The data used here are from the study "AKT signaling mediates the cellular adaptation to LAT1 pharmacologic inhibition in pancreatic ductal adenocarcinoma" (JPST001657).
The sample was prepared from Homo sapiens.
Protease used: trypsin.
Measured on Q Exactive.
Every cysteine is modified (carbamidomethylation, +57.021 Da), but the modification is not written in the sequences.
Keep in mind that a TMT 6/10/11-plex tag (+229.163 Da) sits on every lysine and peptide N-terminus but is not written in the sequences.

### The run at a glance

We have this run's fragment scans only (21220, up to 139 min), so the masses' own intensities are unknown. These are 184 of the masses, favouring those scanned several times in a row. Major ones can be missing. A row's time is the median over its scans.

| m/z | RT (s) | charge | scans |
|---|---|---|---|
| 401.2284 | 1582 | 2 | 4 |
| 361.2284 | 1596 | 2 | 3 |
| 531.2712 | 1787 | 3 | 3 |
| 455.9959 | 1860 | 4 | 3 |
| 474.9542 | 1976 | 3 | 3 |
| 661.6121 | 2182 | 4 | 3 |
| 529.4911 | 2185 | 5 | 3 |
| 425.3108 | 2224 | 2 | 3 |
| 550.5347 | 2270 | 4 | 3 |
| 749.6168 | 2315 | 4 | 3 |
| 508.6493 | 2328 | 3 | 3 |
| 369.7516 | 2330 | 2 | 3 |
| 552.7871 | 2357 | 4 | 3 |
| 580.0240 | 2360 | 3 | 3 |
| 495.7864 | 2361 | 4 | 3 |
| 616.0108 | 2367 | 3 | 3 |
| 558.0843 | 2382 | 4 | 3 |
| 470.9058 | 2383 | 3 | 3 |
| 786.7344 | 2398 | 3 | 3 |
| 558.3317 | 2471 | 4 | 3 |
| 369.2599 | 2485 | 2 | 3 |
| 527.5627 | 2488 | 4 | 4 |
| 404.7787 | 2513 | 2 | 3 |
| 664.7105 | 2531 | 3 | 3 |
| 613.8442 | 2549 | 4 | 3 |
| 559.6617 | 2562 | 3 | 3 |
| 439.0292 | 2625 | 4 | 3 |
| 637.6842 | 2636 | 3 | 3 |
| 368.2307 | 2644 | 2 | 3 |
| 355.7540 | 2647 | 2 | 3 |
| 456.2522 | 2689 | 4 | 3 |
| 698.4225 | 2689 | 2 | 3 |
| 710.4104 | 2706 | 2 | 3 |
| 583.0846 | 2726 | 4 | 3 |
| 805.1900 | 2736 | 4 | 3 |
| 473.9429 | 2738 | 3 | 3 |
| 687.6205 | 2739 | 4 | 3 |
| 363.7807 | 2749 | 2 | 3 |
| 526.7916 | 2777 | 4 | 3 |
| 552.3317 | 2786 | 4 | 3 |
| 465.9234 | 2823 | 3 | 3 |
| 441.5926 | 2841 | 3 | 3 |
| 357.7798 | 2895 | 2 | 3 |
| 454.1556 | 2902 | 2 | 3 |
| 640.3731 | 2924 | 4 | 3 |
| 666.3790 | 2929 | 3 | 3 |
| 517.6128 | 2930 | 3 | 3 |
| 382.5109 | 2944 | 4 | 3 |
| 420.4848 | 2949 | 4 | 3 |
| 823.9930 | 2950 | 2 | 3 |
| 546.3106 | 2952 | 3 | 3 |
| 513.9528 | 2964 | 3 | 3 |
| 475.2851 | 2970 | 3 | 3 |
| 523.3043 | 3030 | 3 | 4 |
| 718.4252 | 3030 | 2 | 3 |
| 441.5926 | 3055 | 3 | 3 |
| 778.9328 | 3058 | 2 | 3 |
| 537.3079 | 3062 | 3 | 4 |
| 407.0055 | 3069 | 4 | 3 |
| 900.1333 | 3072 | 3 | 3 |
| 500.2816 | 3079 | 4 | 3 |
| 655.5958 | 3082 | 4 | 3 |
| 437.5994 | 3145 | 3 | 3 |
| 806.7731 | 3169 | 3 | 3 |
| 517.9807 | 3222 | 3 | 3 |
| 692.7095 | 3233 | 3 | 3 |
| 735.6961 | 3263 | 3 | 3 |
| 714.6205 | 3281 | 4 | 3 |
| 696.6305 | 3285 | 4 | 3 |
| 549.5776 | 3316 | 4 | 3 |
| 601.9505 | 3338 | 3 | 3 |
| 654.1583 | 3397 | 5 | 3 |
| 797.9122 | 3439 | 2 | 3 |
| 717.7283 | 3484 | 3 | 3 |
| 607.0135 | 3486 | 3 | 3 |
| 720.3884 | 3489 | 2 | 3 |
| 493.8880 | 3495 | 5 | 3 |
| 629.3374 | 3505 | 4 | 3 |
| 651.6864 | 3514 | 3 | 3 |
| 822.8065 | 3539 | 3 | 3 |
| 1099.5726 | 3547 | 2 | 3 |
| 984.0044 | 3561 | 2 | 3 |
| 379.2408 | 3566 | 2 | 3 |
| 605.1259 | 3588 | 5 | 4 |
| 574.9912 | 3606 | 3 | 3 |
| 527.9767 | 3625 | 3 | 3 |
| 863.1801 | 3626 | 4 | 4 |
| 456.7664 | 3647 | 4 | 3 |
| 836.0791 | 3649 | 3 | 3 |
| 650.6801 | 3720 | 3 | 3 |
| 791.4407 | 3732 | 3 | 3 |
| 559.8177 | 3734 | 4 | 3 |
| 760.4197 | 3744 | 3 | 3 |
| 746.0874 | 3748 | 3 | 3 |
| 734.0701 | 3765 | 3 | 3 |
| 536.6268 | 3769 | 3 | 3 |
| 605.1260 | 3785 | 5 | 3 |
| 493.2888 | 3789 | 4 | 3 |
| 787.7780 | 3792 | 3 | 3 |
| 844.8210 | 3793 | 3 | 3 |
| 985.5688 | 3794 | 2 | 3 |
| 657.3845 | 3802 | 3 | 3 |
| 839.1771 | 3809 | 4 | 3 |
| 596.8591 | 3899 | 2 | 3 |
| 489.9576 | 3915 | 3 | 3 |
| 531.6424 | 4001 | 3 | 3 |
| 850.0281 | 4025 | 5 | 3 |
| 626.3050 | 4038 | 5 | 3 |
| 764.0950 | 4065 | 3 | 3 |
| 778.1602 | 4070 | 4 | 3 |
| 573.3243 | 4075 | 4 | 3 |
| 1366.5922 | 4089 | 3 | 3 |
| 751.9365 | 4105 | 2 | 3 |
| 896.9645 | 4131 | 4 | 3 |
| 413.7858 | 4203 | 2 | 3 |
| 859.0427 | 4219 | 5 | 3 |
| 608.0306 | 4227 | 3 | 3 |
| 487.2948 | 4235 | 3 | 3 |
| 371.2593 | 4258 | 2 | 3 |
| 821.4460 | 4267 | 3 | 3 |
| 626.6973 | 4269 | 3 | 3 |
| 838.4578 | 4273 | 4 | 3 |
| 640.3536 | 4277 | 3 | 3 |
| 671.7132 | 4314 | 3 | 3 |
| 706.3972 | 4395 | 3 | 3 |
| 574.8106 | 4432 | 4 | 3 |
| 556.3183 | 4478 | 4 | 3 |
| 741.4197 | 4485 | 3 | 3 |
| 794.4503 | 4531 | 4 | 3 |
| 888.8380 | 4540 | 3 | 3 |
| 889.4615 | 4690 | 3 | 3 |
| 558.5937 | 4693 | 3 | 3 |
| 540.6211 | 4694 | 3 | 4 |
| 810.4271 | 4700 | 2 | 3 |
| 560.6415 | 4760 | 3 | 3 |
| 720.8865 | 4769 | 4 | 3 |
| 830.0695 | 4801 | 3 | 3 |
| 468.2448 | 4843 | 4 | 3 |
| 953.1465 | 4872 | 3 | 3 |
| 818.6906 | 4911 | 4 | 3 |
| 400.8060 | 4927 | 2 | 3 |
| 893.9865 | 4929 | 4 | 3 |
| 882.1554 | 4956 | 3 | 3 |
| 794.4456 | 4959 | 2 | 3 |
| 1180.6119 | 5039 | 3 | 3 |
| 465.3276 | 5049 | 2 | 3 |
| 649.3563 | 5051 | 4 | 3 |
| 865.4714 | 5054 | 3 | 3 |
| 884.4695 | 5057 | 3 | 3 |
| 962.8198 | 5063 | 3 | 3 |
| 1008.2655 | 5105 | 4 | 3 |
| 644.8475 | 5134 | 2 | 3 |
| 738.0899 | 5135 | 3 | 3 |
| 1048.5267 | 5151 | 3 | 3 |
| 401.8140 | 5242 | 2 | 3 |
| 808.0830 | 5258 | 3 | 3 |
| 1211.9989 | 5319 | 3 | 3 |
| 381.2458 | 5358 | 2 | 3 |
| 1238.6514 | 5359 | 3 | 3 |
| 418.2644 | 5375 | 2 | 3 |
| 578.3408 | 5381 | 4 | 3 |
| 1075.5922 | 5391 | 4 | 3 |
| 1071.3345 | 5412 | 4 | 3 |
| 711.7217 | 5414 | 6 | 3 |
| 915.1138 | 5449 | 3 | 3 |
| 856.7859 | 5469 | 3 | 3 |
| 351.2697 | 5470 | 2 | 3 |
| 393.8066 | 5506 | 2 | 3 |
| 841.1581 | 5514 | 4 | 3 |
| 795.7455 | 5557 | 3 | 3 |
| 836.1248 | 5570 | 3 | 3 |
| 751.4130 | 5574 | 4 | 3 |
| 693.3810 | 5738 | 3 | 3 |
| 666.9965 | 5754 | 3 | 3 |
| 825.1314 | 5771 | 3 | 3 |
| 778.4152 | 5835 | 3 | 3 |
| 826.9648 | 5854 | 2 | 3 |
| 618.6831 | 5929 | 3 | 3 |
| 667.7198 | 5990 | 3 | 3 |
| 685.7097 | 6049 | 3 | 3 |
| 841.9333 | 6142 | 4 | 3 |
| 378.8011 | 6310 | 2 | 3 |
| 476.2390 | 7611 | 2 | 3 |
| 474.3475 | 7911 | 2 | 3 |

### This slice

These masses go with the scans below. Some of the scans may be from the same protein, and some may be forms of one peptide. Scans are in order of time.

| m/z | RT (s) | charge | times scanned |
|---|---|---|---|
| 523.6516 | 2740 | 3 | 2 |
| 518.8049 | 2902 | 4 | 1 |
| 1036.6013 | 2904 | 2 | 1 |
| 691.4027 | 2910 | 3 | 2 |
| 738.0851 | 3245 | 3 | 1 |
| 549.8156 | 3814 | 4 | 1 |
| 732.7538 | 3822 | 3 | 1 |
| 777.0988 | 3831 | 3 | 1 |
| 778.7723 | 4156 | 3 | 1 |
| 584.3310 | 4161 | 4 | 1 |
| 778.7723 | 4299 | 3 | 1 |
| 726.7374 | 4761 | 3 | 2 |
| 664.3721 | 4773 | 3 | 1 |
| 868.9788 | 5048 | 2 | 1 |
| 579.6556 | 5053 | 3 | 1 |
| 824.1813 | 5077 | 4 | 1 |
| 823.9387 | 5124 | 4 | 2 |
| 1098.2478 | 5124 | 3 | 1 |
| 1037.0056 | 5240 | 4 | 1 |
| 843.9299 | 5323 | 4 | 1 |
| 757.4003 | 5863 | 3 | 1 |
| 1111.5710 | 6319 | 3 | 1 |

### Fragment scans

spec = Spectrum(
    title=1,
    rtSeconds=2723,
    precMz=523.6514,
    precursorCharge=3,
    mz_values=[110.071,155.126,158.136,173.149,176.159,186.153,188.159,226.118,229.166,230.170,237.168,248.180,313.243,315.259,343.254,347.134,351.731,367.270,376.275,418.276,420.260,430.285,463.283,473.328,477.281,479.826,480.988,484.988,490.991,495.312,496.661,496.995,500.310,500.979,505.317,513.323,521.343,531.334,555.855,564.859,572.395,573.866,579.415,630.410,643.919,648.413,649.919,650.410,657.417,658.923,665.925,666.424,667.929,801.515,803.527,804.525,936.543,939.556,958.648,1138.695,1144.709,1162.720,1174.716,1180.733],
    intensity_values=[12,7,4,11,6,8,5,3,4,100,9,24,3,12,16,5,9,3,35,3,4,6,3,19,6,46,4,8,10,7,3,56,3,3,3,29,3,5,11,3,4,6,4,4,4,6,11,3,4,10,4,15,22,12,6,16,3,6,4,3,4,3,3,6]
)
Interpretation: LST(ph)PQKK
Estimated confidence: 99%
Assigned peaks: cleaved tag at 230.17 | a1 at 315.26 | b1 at 343.25 | y2++ at 367.27 | y1 at 376.28 | b2 at 430.29 | y4++ at 479.83 | precursor-H3PO4+++ at 490.99 | b3-H3PO4 at 513.32 | y5-H3PO4++ at 521.34 | y6-H3PO4++ at 564.86 | y4 at 958.65

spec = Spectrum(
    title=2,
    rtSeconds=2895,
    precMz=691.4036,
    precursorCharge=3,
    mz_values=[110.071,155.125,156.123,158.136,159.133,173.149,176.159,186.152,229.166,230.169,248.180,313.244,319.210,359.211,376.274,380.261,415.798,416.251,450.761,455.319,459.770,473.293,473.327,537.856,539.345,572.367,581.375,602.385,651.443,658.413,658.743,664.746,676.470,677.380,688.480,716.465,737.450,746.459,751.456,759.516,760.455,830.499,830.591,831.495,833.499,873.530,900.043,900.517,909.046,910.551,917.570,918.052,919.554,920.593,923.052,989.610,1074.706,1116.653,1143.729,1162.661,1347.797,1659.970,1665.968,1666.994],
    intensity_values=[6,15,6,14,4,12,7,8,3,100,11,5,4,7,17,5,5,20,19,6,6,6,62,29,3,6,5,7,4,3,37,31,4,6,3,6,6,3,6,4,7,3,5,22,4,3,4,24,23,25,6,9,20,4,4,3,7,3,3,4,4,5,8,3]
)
Interpretation: EKDS(ph)PFKPK
Estimated confidence: 99%
Assigned peaks: cleaved tag at 230.17 | b1 at 359.21 | y1 at 376.27 | y3++ at 415.80 | b3++ at 416.25 | b4-H3PO4++ at 450.76 | y2-H2O at 455.32 | y2 at 473.33 | y5++ at 537.86 | y6-H3PO4++ at 572.37 | int. PFK at 602.39 | precursor-H3PO4+++ at 658.74 | a2 at 688.48 | b2 at 716.47 | b7-H3PO4++ at 751.46 | y3 at 830.59 | b3 at 831.50 | b4-H3PO4 at 900.52 | y5 at 1074.71 | y6-H3PO4 at 1143.73

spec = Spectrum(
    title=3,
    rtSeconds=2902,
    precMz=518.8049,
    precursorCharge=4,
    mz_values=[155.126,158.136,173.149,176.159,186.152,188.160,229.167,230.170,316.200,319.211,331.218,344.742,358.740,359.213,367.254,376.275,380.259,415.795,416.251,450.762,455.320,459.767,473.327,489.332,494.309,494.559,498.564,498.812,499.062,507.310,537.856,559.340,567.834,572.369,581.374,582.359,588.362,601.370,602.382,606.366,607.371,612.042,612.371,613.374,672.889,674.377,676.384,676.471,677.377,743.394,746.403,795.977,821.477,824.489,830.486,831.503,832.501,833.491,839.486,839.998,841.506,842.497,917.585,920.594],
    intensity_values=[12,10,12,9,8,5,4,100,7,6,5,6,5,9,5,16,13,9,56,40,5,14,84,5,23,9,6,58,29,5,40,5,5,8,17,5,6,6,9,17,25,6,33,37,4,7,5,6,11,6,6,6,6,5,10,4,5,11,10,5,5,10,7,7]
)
Same neutral mass as scan 2, at another charge and at about the same time. The peaks in common include scan 2's b1, b3, b3++, y1, y2, y3++ and y5++.
Interpretation: EKDS(ph)PFKPK
Estimated confidence: 99%
Assigned peaks: cleaved tag at 230.17 | a1 at 331.22 | b2++ at 358.74 | b1 at 359.21 | y1 at 376.28 | y3++ at 415.80 | b3++ at 416.25 | b4-H3PO4++ at 450.76 | y2-H2O at 455.32 | y2 at 473.33 | y4++ at 489.33 | precursor-H3PO4++++ at 494.31 | precursor-H3PO4++++ 13C at 494.56 | y5++ at 537.86 | y6-H3PO4++ at 572.37 | int. PFK at 602.38 | b3 at 831.50

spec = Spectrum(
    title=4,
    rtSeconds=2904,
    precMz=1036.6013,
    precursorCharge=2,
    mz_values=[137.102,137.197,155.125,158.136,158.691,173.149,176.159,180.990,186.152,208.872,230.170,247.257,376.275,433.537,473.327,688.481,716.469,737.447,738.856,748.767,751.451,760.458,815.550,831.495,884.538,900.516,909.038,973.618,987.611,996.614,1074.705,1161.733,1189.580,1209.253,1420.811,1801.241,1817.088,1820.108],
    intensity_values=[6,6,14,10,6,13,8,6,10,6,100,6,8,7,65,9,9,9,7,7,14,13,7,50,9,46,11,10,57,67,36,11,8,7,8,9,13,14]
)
The same neutral mass as scan 2, at another charge and at about the same time. Recurring here: that scan's b2, b3, y1, y2 and y5.
Interpretation: EKDS(ph)PFKPK
Estimated confidence: 99%
Assigned peaks: cleaved tag at 230.17 | y1 at 376.28 | y2 at 473.33 | b2 at 716.47 | b7-H3PO4++ at 751.45 | b3 at 831.50 | b4-H3PO4 at 900.52 | precursor-H3PO4++ at 987.61 | y5 at 1074.71

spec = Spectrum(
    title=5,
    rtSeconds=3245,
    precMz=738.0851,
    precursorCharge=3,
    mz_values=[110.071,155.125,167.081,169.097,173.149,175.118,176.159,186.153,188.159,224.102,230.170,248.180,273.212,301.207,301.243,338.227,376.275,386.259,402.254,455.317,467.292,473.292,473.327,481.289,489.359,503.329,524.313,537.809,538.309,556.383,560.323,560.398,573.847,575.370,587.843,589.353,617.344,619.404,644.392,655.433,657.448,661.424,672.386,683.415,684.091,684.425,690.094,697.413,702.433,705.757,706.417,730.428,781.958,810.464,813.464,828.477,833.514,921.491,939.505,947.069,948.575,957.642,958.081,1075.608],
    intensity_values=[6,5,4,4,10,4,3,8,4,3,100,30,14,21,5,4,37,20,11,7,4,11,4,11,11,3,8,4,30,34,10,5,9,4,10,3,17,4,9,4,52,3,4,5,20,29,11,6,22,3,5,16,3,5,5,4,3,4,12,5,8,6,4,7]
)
Interpretation: ATASGIM(ox)GS(ph)PKPAIK
Estimated confidence: 99%
Assigned peaks: cleaved tag at 230.17 | a1 at 273.21 | b1 at 301.21 | y1 at 376.28 | b2 at 402.25 | b3 at 473.29 | y2 at 489.36 | y6++ at 556.38 | b4 at 560.32 | y3 at 560.40 | a5 at 589.35 | b5 at 617.34 | y8-H3PO4++ at 619.40 | y4 at 657.45 | a6 at 702.43 | b6 at 730.43 | b13-H3PO4++ at 813.46

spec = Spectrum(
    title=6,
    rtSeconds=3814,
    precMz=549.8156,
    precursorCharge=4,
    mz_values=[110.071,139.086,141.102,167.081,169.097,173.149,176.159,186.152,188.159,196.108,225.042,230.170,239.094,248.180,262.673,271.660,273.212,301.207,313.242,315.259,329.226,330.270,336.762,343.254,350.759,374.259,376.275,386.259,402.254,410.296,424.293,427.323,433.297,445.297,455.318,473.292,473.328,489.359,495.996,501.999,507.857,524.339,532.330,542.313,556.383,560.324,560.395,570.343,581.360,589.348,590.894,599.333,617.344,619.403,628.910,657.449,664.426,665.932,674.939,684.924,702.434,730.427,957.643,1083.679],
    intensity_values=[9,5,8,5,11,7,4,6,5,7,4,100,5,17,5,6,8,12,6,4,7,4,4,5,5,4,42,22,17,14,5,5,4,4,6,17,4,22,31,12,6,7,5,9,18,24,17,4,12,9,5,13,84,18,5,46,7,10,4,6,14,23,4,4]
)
Against scan 5, the neutral mass is about 16.00 Da lighter. Recurring here: scan 5's b4, b5, b6, y1, y2, y3, y4 and y6++.
Interpretation: ATASGIMGS(ph)PKPAIK
Estimated confidence: 99%
Assigned peaks: int. PA-CO at 141.10 | int. PA at 169.10 | cleaved tag at 230.17 | a1 at 273.21 | b1 at 301.21 | y4++ at 329.23 | a2 at 374.26 | y1 at 376.28 | b2 at 402.25 | int. PK-CO at 427.32 | a3 at 445.30 | int. PK at 455.32 | b3 at 473.29 | y2 at 489.36 | y5++ at 507.86 | a4 at 532.33 | b4-H2O at 542.31 | y6++ at 556.38 | b4 at 560.32 | y3 at 560.40 | a5 at 589.35 | y7-H3PO4++ at 590.89 | b5-H2O at 599.33 | b5 at 617.34 | y8-H3PO4++ at 619.40 | y4 at 657.45 | y9-H3PO4++ at 684.92 | a6 at 702.43 | b6 at 730.43

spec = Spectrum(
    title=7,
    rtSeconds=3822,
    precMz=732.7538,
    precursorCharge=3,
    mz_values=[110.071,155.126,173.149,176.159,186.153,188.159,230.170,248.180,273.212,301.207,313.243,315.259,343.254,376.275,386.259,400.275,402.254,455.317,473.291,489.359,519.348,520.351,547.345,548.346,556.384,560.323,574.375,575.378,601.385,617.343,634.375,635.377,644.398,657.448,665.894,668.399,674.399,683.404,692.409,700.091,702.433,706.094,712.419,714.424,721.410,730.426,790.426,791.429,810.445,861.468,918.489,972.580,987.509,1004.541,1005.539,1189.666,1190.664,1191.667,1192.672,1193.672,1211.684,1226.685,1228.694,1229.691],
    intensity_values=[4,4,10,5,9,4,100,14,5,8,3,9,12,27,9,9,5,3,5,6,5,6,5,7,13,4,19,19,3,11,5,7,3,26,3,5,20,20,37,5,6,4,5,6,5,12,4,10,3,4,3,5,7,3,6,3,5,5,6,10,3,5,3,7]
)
The same neutral mass as scan 6, at another charge and at about the same time. The peaks in common include scan 6's b3, b4, b5, b6, y1, y2, y4 and y6++.
Interpretation: ATASGIMGS(ph)PKPAIK
Estimated confidence: 99%
Assigned peaks: cleaved tag at 230.17 | a1 at 273.21 | b1 at 301.21 | y1 at 376.28 | b2 at 402.25 | b3 at 473.29 | y2 at 489.36 | y6++ at 556.38 | b4 at 560.32 | b5 at 617.34 | y4 at 657.45 | y8++ at 668.40 | precursor-H3PO4+++ at 700.09 | a6 at 702.43 | b6-H2O at 712.42 | b11-H3PO4++ at 721.41 | b6 at 730.43 | y11-NH3++ at 810.45 | b7 at 861.47 | b8 at 918.49 | b9-H3PO4 at 987.51

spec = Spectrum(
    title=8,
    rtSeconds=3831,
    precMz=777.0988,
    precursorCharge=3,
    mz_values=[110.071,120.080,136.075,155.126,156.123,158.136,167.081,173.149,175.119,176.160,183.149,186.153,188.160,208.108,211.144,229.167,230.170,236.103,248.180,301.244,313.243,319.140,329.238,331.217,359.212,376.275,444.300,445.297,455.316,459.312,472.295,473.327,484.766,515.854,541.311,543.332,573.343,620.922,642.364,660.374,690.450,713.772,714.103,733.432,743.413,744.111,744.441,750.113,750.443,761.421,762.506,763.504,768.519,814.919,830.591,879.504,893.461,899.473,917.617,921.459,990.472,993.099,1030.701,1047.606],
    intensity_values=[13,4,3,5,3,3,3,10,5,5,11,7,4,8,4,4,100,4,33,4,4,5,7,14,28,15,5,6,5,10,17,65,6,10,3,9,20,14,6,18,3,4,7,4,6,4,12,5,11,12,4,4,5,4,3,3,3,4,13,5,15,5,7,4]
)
Interpretation: ELEHWDEMLSKPK
Estimated confidence: 99%
Assigned peaks: H immonium at 110.07 | cleaved tag at 230.17 | a1 at 331.22 | b1 at 359.21 | y1 at 376.28 | a2 at 444.30 | y2-H2O at 455.32 | y4++ at 459.31 | b2 at 472.30 | y2 at 473.33 | y5++ at 515.85 | a3 at 573.34 | y3 at 830.59 | y4 at 917.62 | y5 at 1030.70

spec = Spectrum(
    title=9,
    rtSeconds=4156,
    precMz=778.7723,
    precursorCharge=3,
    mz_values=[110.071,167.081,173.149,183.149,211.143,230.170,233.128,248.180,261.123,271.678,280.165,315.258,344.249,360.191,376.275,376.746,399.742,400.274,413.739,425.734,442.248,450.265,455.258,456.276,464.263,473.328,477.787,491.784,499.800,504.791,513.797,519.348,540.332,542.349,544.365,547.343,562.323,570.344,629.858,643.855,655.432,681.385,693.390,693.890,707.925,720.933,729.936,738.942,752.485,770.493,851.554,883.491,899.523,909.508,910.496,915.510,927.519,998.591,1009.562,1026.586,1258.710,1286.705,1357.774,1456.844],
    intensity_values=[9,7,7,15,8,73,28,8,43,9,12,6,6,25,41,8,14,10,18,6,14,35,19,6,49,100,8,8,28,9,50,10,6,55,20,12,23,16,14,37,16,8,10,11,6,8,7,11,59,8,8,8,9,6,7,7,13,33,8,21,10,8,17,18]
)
Interpretation: RSPQQTVPYVVPLS(ph)PK
Estimated confidence: 99%
Assigned peaks: int. PL-CO at 183.15 | int. PL at 211.14 | cleaved tag at 230.17 | int. PY-CO at 233.13 | int. PY at 261.12 | y3-H3PO4++ at 271.68 | int. VPY at 360.19 | y1 at 376.28 | y5-H3PO4++ at 376.75 | b5++ at 413.74 | y5++ at 425.73 | b6-H2O++ at 455.26 | b2-NH3 at 456.28 | b6++ at 464.26 | y2 at 473.33 | b7-H2O++ at 504.79 | b7++ at 513.80 | y3-H3PO4 at 542.35 | b8++ at 562.32 | b9++ at 643.86 | y4-H3PO4 at 655.43 | b4-NH3 at 681.39 | b10++ at 693.39 | b10++ 13C at 693.89 | y5-H3PO4 at 752.49 | y6-H3PO4 at 851.55 | a6 at 899.52 | b6-H2O at 909.51 | b6-NH3 at 910.50 | b6 at 927.52 | a7 at 998.59 | b7-NH3 at 1009.56 | b7 at 1026.59 | a9 at 1258.71 | b9 at 1286.71

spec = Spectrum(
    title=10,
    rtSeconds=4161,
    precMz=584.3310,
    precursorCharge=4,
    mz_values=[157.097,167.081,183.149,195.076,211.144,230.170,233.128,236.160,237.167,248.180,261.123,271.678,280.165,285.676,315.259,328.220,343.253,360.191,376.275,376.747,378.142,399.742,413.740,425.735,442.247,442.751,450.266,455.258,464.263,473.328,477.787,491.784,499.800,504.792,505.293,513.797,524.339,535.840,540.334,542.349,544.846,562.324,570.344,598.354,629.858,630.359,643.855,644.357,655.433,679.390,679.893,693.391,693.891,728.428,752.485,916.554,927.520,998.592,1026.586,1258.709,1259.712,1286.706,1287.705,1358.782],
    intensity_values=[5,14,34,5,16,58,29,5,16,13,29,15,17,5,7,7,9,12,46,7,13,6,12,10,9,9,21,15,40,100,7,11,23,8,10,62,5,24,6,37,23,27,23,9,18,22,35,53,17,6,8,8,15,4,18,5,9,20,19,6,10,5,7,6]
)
The same neutral mass as scan 9, at another charge and at about the same time. Recurring here: scan 9's b7++, b8++, b9, b9++, b10++, y1, y2 and y5++.
Interpretation: RSPQQTVPYVVPLS(ph)PK
Estimated confidence: 99%
Assigned peaks: int. PL-CO at 183.15 | int. PL at 211.14 | cleaved tag at 230.17 | int. PY-CO at 233.13 | y2++ at 237.17 | int. PY at 261.12 | y3-H3PO4++ at 271.68 | y4-H3PO4++ at 328.22 | int. VPY at 360.19 | y1 at 376.28 | y5-H3PO4++ at 376.75 | int. PLS(ph) at 378.14 | b5++ at 413.74 | y5++ at 425.74 | b6-H2O++ at 455.26 | b6++ at 464.26 | y2 at 473.33 | b7-H2O++ at 504.79 | b7++ at 513.80 | y3-H3PO4 at 542.35 | b8++ at 562.32 | b9++ at 643.86 | b9++ 13C at 644.36 | y4-H3PO4 at 655.43 | b10++ at 693.39 | y5-H3PO4 at 752.49 | b6 at 927.52 | a7 at 998.59 | b7 at 1026.59 | a9 at 1258.71 | a9 13C at 1259.71 | b9 at 1286.71 | b9 13C at 1287.71

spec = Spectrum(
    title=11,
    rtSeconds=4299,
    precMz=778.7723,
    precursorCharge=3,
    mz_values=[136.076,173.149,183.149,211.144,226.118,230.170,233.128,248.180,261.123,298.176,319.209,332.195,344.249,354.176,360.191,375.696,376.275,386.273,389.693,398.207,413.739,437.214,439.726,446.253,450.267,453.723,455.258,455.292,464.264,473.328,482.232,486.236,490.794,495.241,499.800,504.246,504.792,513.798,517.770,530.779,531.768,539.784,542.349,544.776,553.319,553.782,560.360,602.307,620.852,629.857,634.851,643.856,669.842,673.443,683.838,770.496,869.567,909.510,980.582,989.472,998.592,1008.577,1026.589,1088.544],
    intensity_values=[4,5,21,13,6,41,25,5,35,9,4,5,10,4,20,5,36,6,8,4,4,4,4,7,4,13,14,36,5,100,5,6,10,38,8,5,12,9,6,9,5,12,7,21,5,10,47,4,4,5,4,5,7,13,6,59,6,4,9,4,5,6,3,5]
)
Interpretation: RS(ph)PQQTVPYVVPLSPK
Estimated confidence: 99%
Assigned peaks: Y immonium at 136.08 | int. PL-CO at 183.15 | int. PL at 211.14 | int. PQ at 226.12 | cleaved tag at 230.17 | int. PY-CO at 233.13 | int. PY at 261.12 | int. TVP at 298.18 | int. PQQ at 354.18 | int. VPY at 360.19 | y1 at 376.28 | b1 at 386.27 | b4++ at 389.69 | b5++ at 453.72 | b6-H3PO4++ at 455.26 | b2-H3PO4 at 455.29 | y2 at 473.33 | b6-H2O++ at 495.24 | b6++ at 504.25 | b7-H3PO4++ at 504.79 | y3-H2O at 542.35 | b7-H2O++ at 544.78 | b8-H3PO4++ at 553.32 | b7++ at 553.78 | y3 at 560.36 | b8++ at 602.31 | b9-H3PO4++ at 634.85 | y4 at 673.44 | b9++ at 683.84 | y5 at 770.50 | y6 at 869.57 | b6-H3PO4 at 909.51 | b6-H2O at 989.47 | b7-H3PO4 at 1008.58 | b7-H2O at 1088.54

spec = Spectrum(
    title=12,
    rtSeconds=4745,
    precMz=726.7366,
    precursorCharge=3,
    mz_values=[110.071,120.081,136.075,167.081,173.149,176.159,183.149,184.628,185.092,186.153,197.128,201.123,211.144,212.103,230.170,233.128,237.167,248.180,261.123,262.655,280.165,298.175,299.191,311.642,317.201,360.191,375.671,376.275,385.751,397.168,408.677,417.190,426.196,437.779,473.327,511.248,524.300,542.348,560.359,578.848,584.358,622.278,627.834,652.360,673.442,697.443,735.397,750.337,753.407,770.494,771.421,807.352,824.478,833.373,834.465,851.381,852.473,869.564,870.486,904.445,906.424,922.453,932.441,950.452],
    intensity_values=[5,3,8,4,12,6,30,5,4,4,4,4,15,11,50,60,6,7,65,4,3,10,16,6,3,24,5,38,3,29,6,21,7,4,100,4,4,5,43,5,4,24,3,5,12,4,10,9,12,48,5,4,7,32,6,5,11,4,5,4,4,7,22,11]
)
Compared with scan 10, this peptide measures about 156.11 Da lighter. Shared peaks include scan 10's y1, y2 and y2++.
Interpretation: S(ph)PQQTVPYVVPLSPK
Estimated confidence: 99%
Assigned peaks: Y immonium at 136.08 | int. SP-H2O at 167.08 | int. PL-CO at 183.15 | int. SP at 185.09 | int. VP at 197.13 | int. TV at 201.12 | int. PL at 211.14 | cleaved tag at 230.17 | int. PY-CO at 233.13 | y2++ at 237.17 | int. PY at 261.12 | int. TVP-H2O at 280.17 | int. TVP at 298.18 | int. VPY at 360.19 | y1 at 376.28 | y5++ at 385.75 | b1 at 397.17 | y2 at 473.33 | b3-H3PO4 at 524.30 | y3-H2O at 542.35 | y3 at 560.36 | b3 at 622.28 | b4-H3PO4 at 652.36 | y4 at 673.44 | b4 at 750.34 | b5-H3PO4 at 753.41 | y5 at 770.49 | b5-H2O at 833.37 | b5 at 851.38 | b6-H3PO4 at 852.47 | y6 at 869.56 | a6 at 922.45 | b6-H2O at 932.44 | b6 at 950.45

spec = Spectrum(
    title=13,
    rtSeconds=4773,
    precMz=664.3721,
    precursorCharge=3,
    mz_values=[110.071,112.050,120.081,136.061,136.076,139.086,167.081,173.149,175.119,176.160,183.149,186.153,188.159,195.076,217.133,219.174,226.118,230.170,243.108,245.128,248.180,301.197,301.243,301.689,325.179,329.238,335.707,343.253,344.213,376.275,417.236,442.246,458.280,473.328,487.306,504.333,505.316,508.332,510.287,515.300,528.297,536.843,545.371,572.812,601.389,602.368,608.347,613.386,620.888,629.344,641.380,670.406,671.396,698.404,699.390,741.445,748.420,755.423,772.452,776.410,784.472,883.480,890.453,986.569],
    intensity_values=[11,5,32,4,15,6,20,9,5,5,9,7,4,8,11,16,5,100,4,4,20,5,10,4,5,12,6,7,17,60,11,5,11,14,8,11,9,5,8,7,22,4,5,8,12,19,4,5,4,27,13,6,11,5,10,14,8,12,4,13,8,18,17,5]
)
Interpretation: NPSINQILLS(ph)PEK
Estimated confidence: 99%
Assigned peaks: cleaved tag at 230.17 | y3++ at 301.69 | b1 at 344.21 | y1 at 376.28 | y2-H2O at 487.31 | y2 at 505.32 | b3-H2O at 510.29 | b3 at 528.30 | y3 at 602.37 | a4 at 613.39 | b4 at 641.38 | y4-H3PO4 at 671.40 | b5 at 755.42 | y5-H3PO4 at 784.47 | b6 at 883.48

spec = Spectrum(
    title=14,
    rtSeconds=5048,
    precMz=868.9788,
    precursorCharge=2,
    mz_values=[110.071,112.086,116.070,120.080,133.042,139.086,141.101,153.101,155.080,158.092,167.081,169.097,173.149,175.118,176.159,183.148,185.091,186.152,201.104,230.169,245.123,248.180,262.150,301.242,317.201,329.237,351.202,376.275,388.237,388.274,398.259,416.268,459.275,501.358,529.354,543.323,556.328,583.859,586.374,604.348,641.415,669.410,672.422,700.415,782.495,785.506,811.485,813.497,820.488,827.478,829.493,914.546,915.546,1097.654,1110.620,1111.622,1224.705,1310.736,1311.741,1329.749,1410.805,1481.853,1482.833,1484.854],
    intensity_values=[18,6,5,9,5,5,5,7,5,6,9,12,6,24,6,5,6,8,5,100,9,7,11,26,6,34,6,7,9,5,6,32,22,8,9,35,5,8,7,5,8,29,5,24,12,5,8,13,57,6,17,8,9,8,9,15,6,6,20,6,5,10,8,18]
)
Interpretation: VSIGNITLS(ph)PAISR
Estimated confidence: 98%
Assigned peaks: R-NH3 immonium at 112.09 | y1-NH3 at 158.09 | y1 at 175.12 | cleaved tag at 230.17 | y2-NH3 at 245.12 | y2 at 262.15 | a1 at 301.24 | b1 at 329.24 | a2 at 388.27 | b2-H2O at 398.26 | b2 at 416.27 | a3 at 501.36 | b3 at 529.35 | y5 at 543.32 | b4 at 586.37 | a5 at 672.42 | b5 at 700.42 | a6 at 785.51 | b6 at 813.50 | b7 at 914.55 | y11-H3PO4 at 1110.62 | y13-H3PO4 at 1310.74

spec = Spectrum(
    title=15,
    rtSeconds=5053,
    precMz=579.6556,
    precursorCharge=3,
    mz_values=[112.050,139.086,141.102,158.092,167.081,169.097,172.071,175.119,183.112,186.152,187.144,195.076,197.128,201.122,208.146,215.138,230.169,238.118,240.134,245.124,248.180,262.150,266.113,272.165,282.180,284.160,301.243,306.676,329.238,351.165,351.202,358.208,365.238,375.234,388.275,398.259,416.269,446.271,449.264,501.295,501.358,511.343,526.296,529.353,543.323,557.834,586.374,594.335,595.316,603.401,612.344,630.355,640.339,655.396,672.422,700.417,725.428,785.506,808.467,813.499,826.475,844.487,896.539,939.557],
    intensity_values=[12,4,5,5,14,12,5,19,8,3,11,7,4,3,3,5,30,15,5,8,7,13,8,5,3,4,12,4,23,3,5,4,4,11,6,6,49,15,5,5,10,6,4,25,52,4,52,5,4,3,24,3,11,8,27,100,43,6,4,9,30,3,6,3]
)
The same neutral mass as scan 14, at another charge and at about the same time. Recurring here: that scan's b2, b3, b4, b5, b6, y1, y2 and y5.
Interpretation: VSIGNITLS(ph)PAISR
Estimated confidence: 99%
Assigned peaks: int. PA-CO at 141.10 | y1-NH3 at 158.09 | int. PA at 169.10 | int. GN at 172.07 | y1 at 175.12 | int. SI-H2O at 183.11 | int. IT-CO at 187.14 | int. IT-H2O at 197.13 | int. SI at 201.12 | int. IT at 215.14 | cleaved tag at 230.17 | y2-NH3 at 245.12 | y2 at 262.15 | y5++ at 272.17 | int. PAI at 282.18 | a1 at 301.24 | y6-H3PO4++ at 306.68 | b1 at 329.24 | y3-NH3 at 358.21 | y3 at 375.23 | a2 at 388.28 | b2-H2O at 398.26 | b2 at 416.27 | y4 at 446.27 | a3 at 501.36 | b3-H2O at 511.34 | y5-NH3 at 526.30 | b3 at 529.35 | y5 at 543.32 | b4 at 586.37 | y6-H3PO4 at 612.34 | a5 at 672.42 | b5 at 700.42 | y7-H3PO4 at 725.43 | a6 at 785.51 | b6 at 813.50 | y8-H3PO4 at 826.48 | b7-H2O at 896.54 | y9-H3PO4 at 939.56

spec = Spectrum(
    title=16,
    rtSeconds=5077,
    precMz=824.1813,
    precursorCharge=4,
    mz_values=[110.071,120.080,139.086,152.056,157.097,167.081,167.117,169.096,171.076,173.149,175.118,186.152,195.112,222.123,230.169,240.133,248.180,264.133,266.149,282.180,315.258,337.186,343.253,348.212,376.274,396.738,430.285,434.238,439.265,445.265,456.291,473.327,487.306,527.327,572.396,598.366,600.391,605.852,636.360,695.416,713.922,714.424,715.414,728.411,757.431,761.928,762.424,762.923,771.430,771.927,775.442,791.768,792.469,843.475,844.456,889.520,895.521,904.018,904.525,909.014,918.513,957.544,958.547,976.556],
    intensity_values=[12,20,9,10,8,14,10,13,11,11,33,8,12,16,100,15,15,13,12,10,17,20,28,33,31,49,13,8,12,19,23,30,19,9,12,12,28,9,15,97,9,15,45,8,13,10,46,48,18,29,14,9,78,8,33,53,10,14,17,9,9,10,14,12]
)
Interpretation: LSGIN(deam)EIPRPFS(ph)PPVTSNTSPPPAAPLAR
Estimated confidence: 90%
Assigned peaks: F immonium at 120.08 | int. PP-CO at 167.12 | int. PA at 169.10 | y1 at 175.12 | int. PP at 195.11 | cleaved tag at 230.17 | int. PAA at 240.13 | int. PPA at 266.15 | int. APL at 282.18 | a1 at 315.26 | int. PPAA at 337.19 | b1 at 343.25 | y7++ at 348.21 | y8++ at 396.74 | b2 at 430.29 | int. PPPAA at 434.24 | y4-NH3 at 439.27 | y9++ at 445.27 | y4 at 456.29 | b3 at 487.31 | y5 at 527.33 | a4 at 572.40 | y6 at 598.37 | b4 at 600.39 | b9++ at 605.85 | y7 at 695.42 | b5 at 715.41 | b12-H3PO4++ at 762.42 | b12-H3PO4++ 13C at 762.92 | y8-NH3 at 775.44 | y8 at 792.47 | b6 at 844.46 | y9 at 889.52 | b15-H3PO4++ at 909.01 | b7 at 957.54 | y10-H2O at 958.55 | y10 at 976.56

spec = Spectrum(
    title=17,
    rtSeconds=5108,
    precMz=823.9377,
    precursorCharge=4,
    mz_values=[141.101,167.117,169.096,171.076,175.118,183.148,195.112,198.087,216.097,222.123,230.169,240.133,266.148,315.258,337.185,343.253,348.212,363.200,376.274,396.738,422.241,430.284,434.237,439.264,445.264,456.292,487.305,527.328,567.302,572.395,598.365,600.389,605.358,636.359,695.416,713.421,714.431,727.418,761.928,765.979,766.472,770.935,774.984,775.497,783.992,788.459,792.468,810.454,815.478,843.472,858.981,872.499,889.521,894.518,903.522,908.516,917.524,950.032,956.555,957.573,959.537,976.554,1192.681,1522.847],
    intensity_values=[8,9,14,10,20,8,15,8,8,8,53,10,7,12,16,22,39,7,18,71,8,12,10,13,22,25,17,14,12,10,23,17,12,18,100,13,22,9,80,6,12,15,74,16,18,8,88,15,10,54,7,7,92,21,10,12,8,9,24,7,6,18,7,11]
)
Against scan 16, this peptide measures about 0.97 Da lighter. The peaks in common include that scan's y6, y7, y7++, y8, y8++, y9, y9++ and y10. Shifted by that mass, divided by the ion's charge: scan 16's b5 to 714.43, b6 to 843.47, b7 to 956.56, b9++ to 605.36.
Interpretation: LSGINEIPRPFS(ph)PPVTSNTSPPPAAPLAR
Estimated confidence: 99%
Assigned peaks: int. PA-CO at 141.10 | int. PP-CO at 167.12 | int. PA at 169.10 | y1 at 175.12 | int. PP at 195.11 | int. NT-H2O at 198.09 | int. NT at 216.10 | cleaved tag at 230.17 | int. PAA at 240.13 | int. PPA at 266.15 | a1 at 315.26 | int. PPAA at 337.19 | b1 at 343.25 | y7++ at 348.21 | int. PPPA at 363.20 | y8++ at 396.74 | b2 at 430.28 | int. PPPAA at 434.24 | y4-NH3 at 439.26 | y9++ at 445.26 | y4 at 456.29 | b3 at 487.31 | y5 at 527.33 | a4 at 572.40 | y6 at 598.37 | b4 at 600.39 | b9++ at 605.36 | y7 at 695.42 | b5 at 714.43 | b11++ at 727.42 | b12-H3PO4++ at 761.93 | y8 at 792.47 | b13-H3PO4++ at 810.45 | a6 at 815.48 | b6 at 843.47 | b14-H3PO4++ at 858.98 | y9-NH3 at 872.50 | y9 at 889.52 | b15-H3PO4++ at 908.52 | b7 at 956.56 | y10 at 976.55 | b9-NH3 at 1192.68 | b12-H3PO4 at 1522.85

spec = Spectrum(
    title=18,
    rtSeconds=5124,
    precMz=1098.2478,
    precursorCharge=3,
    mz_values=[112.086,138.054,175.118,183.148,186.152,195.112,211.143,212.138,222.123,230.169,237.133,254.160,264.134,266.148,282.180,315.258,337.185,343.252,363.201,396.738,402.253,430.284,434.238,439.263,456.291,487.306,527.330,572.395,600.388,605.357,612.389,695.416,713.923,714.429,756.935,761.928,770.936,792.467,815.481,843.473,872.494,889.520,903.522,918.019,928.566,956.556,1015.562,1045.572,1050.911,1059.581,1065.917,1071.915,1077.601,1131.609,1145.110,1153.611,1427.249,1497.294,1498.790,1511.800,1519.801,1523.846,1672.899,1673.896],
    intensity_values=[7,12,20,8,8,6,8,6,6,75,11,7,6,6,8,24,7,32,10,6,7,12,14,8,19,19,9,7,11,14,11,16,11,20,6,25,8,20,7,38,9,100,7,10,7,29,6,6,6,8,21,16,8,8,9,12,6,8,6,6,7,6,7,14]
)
Same neutral mass as scan 17, at another charge and at about the same time. The peaks in common include scan 17's b9++, y1, y4, y5, y7, y8, y8++ and y9.
Interpretation: LSGINEIPRPFS(ph)PPVTSNTSPPPAAPLAR
Estimated confidence: 90%
Assigned peaks: R-NH3 immonium at 112.09 | y1 at 175.12 | int. IP-CO at 183.15 | int. PP at 195.11 | int. IP at 211.14 | cleaved tag at 230.17 | int. PR at 254.16 | int. PPA at 266.15 | int. APL at 282.18 | a1 at 315.26 | int. PPAA at 337.19 | b1 at 343.25 | int. PPPA at 363.20 | y8++ at 396.74 | b2 at 430.28 | int. PPPAA at 434.24 | y4-NH3 at 439.26 | y4 at 456.29 | b3 at 487.31 | y5 at 527.33 | a4 at 572.40 | b4 at 600.39 | b9++ at 605.36 | y7 at 695.42 | b5 at 714.43 | b12-H3PO4++ at 761.93 | y8 at 792.47 | a6 at 815.48 | b6 at 843.47 | y9-NH3 at 872.49 | y9 at 889.52 | a7 at 928.57 | b7 at 956.56 | y11-H2O at 1059.58 | y11 at 1077.60 | b20-H3PO4++ at 1153.61 | y17 at 1672.90

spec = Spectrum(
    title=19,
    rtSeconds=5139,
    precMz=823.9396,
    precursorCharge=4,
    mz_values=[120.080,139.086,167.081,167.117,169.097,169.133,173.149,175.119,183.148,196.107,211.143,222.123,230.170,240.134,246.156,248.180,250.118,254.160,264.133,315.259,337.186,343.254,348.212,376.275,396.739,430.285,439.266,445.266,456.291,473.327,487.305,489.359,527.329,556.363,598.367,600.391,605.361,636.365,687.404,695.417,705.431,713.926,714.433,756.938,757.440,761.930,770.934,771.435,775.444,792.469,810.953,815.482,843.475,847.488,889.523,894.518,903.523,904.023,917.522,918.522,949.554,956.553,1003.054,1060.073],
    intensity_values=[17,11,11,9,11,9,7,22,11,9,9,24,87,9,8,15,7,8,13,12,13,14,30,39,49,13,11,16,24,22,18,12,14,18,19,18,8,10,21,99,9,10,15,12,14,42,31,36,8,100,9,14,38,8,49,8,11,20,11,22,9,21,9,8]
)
The same precursor as scan 17. A modification may sit on another residue here, which would move the fragments between the two sites. The peaks in common include scan 17's y5, y6, y7, y7++, y8, y8++, y9 and y9++.
Interpretation: LSGINEIPRPFSPPVTSNTS(ph)PPPAAPLAR
Estimated confidence: 65%
Alternative assignments: LSGINEIPRPFS(ph)PPVTSNTSPPPAAPLAR, probability 10%; LSGINEIPRPFSPPVTSNT(ph)SPPPAAPLAR, probability 5%; LSGINEIPRPFSPPVTS(ph)NTSPPPAAPLAR, probability 5%
Positional isomers that this scan does not fully resolve.
Assigned peaks, assuming the first: F immonium at 120.08 | int. PA at 169.10 | y1 at 175.12 | int. IP-CO at 183.15 | int. IP at 211.14 | cleaved tag at 230.17 | int. PAA at 240.13 | y2 at 246.16 | int. PR at 254.16 | a1 at 315.26 | int. PPAA at 337.19 | b1 at 343.25 | y7++ at 348.21 | y8++ at 396.74 | b2 at 430.29 | y4-NH3 at 439.27 | y9++ at 445.27 | y4 at 456.29 | b3 at 487.31 | y5 at 527.33 | y6 at 598.37 | b4 at 600.39 | b9++ at 605.36 | y7 at 695.42 | b5 at 714.43 | b12-H2O++ at 761.93 | b12++ at 770.93 | b12++ 13C at 771.44 | y8-NH3 at 775.44 | y8 at 792.47 | b13-NH3++ at 810.95 | a6 at 815.48 | b6 at 843.48 | y9 at 889.52 | b15++ at 917.52 | b7 at 956.55 | b17-NH3++ at 1003.05 | b18-NH3++ at 1060.07

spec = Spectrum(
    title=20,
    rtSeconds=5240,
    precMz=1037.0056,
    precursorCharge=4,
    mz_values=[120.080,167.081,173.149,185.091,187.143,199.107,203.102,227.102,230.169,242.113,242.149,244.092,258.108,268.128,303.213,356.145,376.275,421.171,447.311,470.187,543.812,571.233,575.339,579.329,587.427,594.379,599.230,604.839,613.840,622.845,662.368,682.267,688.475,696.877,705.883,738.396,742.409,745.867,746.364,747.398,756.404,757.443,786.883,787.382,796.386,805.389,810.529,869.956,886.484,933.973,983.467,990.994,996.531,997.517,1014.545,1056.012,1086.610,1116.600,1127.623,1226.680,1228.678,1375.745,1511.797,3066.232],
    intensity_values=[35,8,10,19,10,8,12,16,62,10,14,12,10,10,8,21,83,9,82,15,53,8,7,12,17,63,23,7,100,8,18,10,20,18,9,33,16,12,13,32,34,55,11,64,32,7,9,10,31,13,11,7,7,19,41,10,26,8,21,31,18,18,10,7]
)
Interpretation: KTPEGDAS(ph)PSTPEENETTTTSAFTIQEYFAK
Estimated confidence: 98%
Assigned peaks: F immonium at 120.08 | int. PS-H2O at 167.08 | int. PS at 185.09 | int. TP at 199.11 | int. TT at 203.10 | int. PE at 227.10 | cleaved tag at 230.17 | int. IQ at 242.15 | int. EN at 244.09 | int. QE at 258.11 | int. PEE at 356.15 | y1 at 376.28 | int. QEY at 421.17 | y2 at 447.31 | int. PEEN at 470.19 | b6++ at 543.81 | b7++ at 579.33 | b1 at 587.43 | y3 at 594.38 | int. PEENE at 599.23 | b8-H3PO4++ at 613.84 | b9-H3PO4++ at 662.37 | b2 at 688.48 | b10-H3PO4++ at 705.88 | b10-H2O++ at 745.87 | b10-NH3++ at 746.36 | b11-H3PO4++ at 756.40 | y4 at 757.44 | b11-H2O++ at 796.39 | b11++ at 805.39 | y5 at 886.48 | b14-H3PO4++ at 933.97 | b15-H3PO4++ at 990.99 | y6-H2O at 996.53 | y6-NH3 at 997.52 | y6 at 1014.55 | b6 at 1086.61 | y7 at 1127.62 | b8-H3PO4 at 1226.68 | y8 at 1228.68 | y9 at 1375.75 | b11-H3PO4 at 1511.80

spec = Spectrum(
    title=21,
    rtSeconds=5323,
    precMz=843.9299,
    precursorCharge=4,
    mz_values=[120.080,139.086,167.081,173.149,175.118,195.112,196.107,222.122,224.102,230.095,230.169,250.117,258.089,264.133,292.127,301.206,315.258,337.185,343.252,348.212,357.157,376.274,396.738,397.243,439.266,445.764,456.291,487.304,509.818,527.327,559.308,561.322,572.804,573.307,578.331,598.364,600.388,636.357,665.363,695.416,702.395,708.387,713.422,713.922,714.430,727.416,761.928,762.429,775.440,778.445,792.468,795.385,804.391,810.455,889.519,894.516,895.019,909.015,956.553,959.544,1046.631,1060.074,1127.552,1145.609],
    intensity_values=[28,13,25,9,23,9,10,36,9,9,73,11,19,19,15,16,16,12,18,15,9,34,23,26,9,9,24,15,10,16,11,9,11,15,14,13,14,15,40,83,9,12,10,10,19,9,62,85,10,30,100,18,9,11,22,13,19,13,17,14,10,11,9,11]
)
Relative to scan 17, this peptide measures about 79.97 Da heavier. Shared peaks include scan 17's y4, y5, y6, y7, y7++, y8, y8++ and y9.
Interpretation: LSGINEIPRPFS(ph)PPVTSNTS(ph)PPPAAPLAR
Estimated confidence: 70%
Alternative assignments: LSGINEIPRPFS(ph)PPVTS(ph)NTSPPPAAPLAR, probability 10%; LSGINEIPRPFS(ph)PPVT(ph)SNTSPPPAAPLAR, probability 10%; LSGINEIPRPFS(ph)PPVTSNT(ph)SPPPAAPLAR, probability 5%
Positional isomers that this scan does not fully resolve.
Assigned peaks, assuming the first: F immonium at 120.08 | y1 at 175.12 | int. PP at 195.11 | cleaved tag at 230.17 | a1 at 315.26 | int. PPAA at 337.19 | b1 at 343.25 | y7++ at 348.21 | y8++ at 396.74 | y4-NH3 at 439.27 | y4 at 456.29 | b3 at 487.30 | y5 at 527.33 | y6 at 598.36 | b4 at 600.39 | y7 at 695.42 | b5 at 714.43 | b11++ at 727.42 | b12-H3PO4++ at 761.93 | b12-H3PO4++ 13C at 762.43 | y8-NH3 at 775.44 | y8 at 792.47 | b13-H3PO4++ at 810.46 | y9 at 889.52 | b7 at 956.55

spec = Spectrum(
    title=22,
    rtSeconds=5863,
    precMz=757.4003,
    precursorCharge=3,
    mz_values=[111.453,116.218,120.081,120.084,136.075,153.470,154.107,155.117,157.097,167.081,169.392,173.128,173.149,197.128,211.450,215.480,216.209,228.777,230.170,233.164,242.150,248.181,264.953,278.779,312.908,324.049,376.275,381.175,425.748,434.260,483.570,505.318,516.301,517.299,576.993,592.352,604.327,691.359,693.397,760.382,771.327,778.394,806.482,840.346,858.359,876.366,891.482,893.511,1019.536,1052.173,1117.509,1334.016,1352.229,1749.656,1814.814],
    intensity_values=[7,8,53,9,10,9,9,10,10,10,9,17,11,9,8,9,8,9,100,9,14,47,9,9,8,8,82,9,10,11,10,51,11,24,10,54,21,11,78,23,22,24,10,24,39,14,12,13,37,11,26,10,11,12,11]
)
Interpretation: no confident match

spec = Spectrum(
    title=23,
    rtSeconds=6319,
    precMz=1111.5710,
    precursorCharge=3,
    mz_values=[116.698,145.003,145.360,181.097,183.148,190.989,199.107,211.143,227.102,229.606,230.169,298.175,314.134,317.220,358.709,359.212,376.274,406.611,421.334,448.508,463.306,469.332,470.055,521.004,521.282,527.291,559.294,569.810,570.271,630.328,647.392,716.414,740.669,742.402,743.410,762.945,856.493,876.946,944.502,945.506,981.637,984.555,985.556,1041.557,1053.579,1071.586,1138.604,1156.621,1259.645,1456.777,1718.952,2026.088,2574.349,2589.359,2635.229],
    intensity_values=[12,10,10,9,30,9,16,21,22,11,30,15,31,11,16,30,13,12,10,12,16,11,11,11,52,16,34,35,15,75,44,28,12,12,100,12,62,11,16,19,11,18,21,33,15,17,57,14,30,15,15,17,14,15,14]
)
Interpretation: unassigned

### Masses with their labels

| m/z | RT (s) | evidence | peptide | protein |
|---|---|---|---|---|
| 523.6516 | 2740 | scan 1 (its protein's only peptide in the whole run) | LST(ph)PQKK | PPP1R14B (or a close relative) (rests on one peptide) |
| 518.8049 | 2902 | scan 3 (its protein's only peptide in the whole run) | EKDS(ph)PFKPK | RBBP5 (rests on one peptide) |
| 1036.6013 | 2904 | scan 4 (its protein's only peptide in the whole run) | EKDS(ph)PFKPK | RBBP5 (rests on one peptide) |
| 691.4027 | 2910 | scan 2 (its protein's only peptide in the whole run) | EKDS(ph)PFKPK | RBBP5 (rests on one peptide) |
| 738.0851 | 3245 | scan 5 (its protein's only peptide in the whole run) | ATASGIM(ox)GS(ph)PKPAIK | MCM10 (rests on one peptide) |
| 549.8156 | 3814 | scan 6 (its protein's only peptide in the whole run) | ATASGIMGS(ph)PKPAIK | MCM10 (rests on one peptide) |
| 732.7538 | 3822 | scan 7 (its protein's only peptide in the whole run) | ATASGIMGS(ph)PKPAIK | MCM10 (rests on one peptide) |
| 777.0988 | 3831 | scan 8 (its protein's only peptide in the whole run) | ELEHWDEMLSKPK | SYT15B (or a close relative) (rests on one peptide) |
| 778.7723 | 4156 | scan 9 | RSPQQTVPYVVPLS(ph)PK | SCML2 |
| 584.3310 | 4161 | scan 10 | RSPQQTVPYVVPLS(ph)PK | SCML2 |
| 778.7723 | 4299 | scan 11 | RS(ph)PQQTVPYVVPLSPK | SCML2 |
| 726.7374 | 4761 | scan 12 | S(ph)PQQTVPYVVPLSPK | SCML2 |
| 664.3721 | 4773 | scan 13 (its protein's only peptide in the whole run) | NPSINQILLS(ph)PEK | PSME4 (rests on one peptide) |
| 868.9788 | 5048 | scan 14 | VSIGNITLS(ph)PAISR | FCHO2 |
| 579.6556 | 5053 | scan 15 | VSIGNITLS(ph)PAISR | FCHO2 |
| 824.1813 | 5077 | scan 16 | LSGIN(deam)EIPRPFS(ph)PPVTSNTSPPPAAPLAR | FCHO2 |
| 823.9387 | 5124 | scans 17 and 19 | LSGINEIPRPFS(ph)PPVTSNTSPPPAAPLAR | FCHO2 |
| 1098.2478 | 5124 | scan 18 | LSGINEIPRPFS(ph)PPVTSNTSPPPAAPLAR | FCHO2 |
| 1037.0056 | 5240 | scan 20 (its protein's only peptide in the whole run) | KTPEGDAS(ph)PSTPEENETTTTSAFTIQEYFAK | PINX1 (rests on one peptide) |
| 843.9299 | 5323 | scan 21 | LSGINEIPRPFS(ph)PPVTSNTS(ph)PPPAAPLAR (site uncertain) | FCHO2 |
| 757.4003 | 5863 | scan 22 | not assigned | - |
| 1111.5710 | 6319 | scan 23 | not assigned | - |

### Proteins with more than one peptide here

- Scans 9, 10, 11 and 12: 2 peptides of Sex comb on midleg-like protein 2 (SCML2, Q9UQR0). These scans cover residues 498-513 of its 700 residues.
- Scans 14, 15, 16, 17, 18, 19 and 21: 2 peptides of F-BAR domain only protein 2 (FCHO2, Q0JRZ9). These scans cover residues 379-392 and 477-505 of its 810 residues.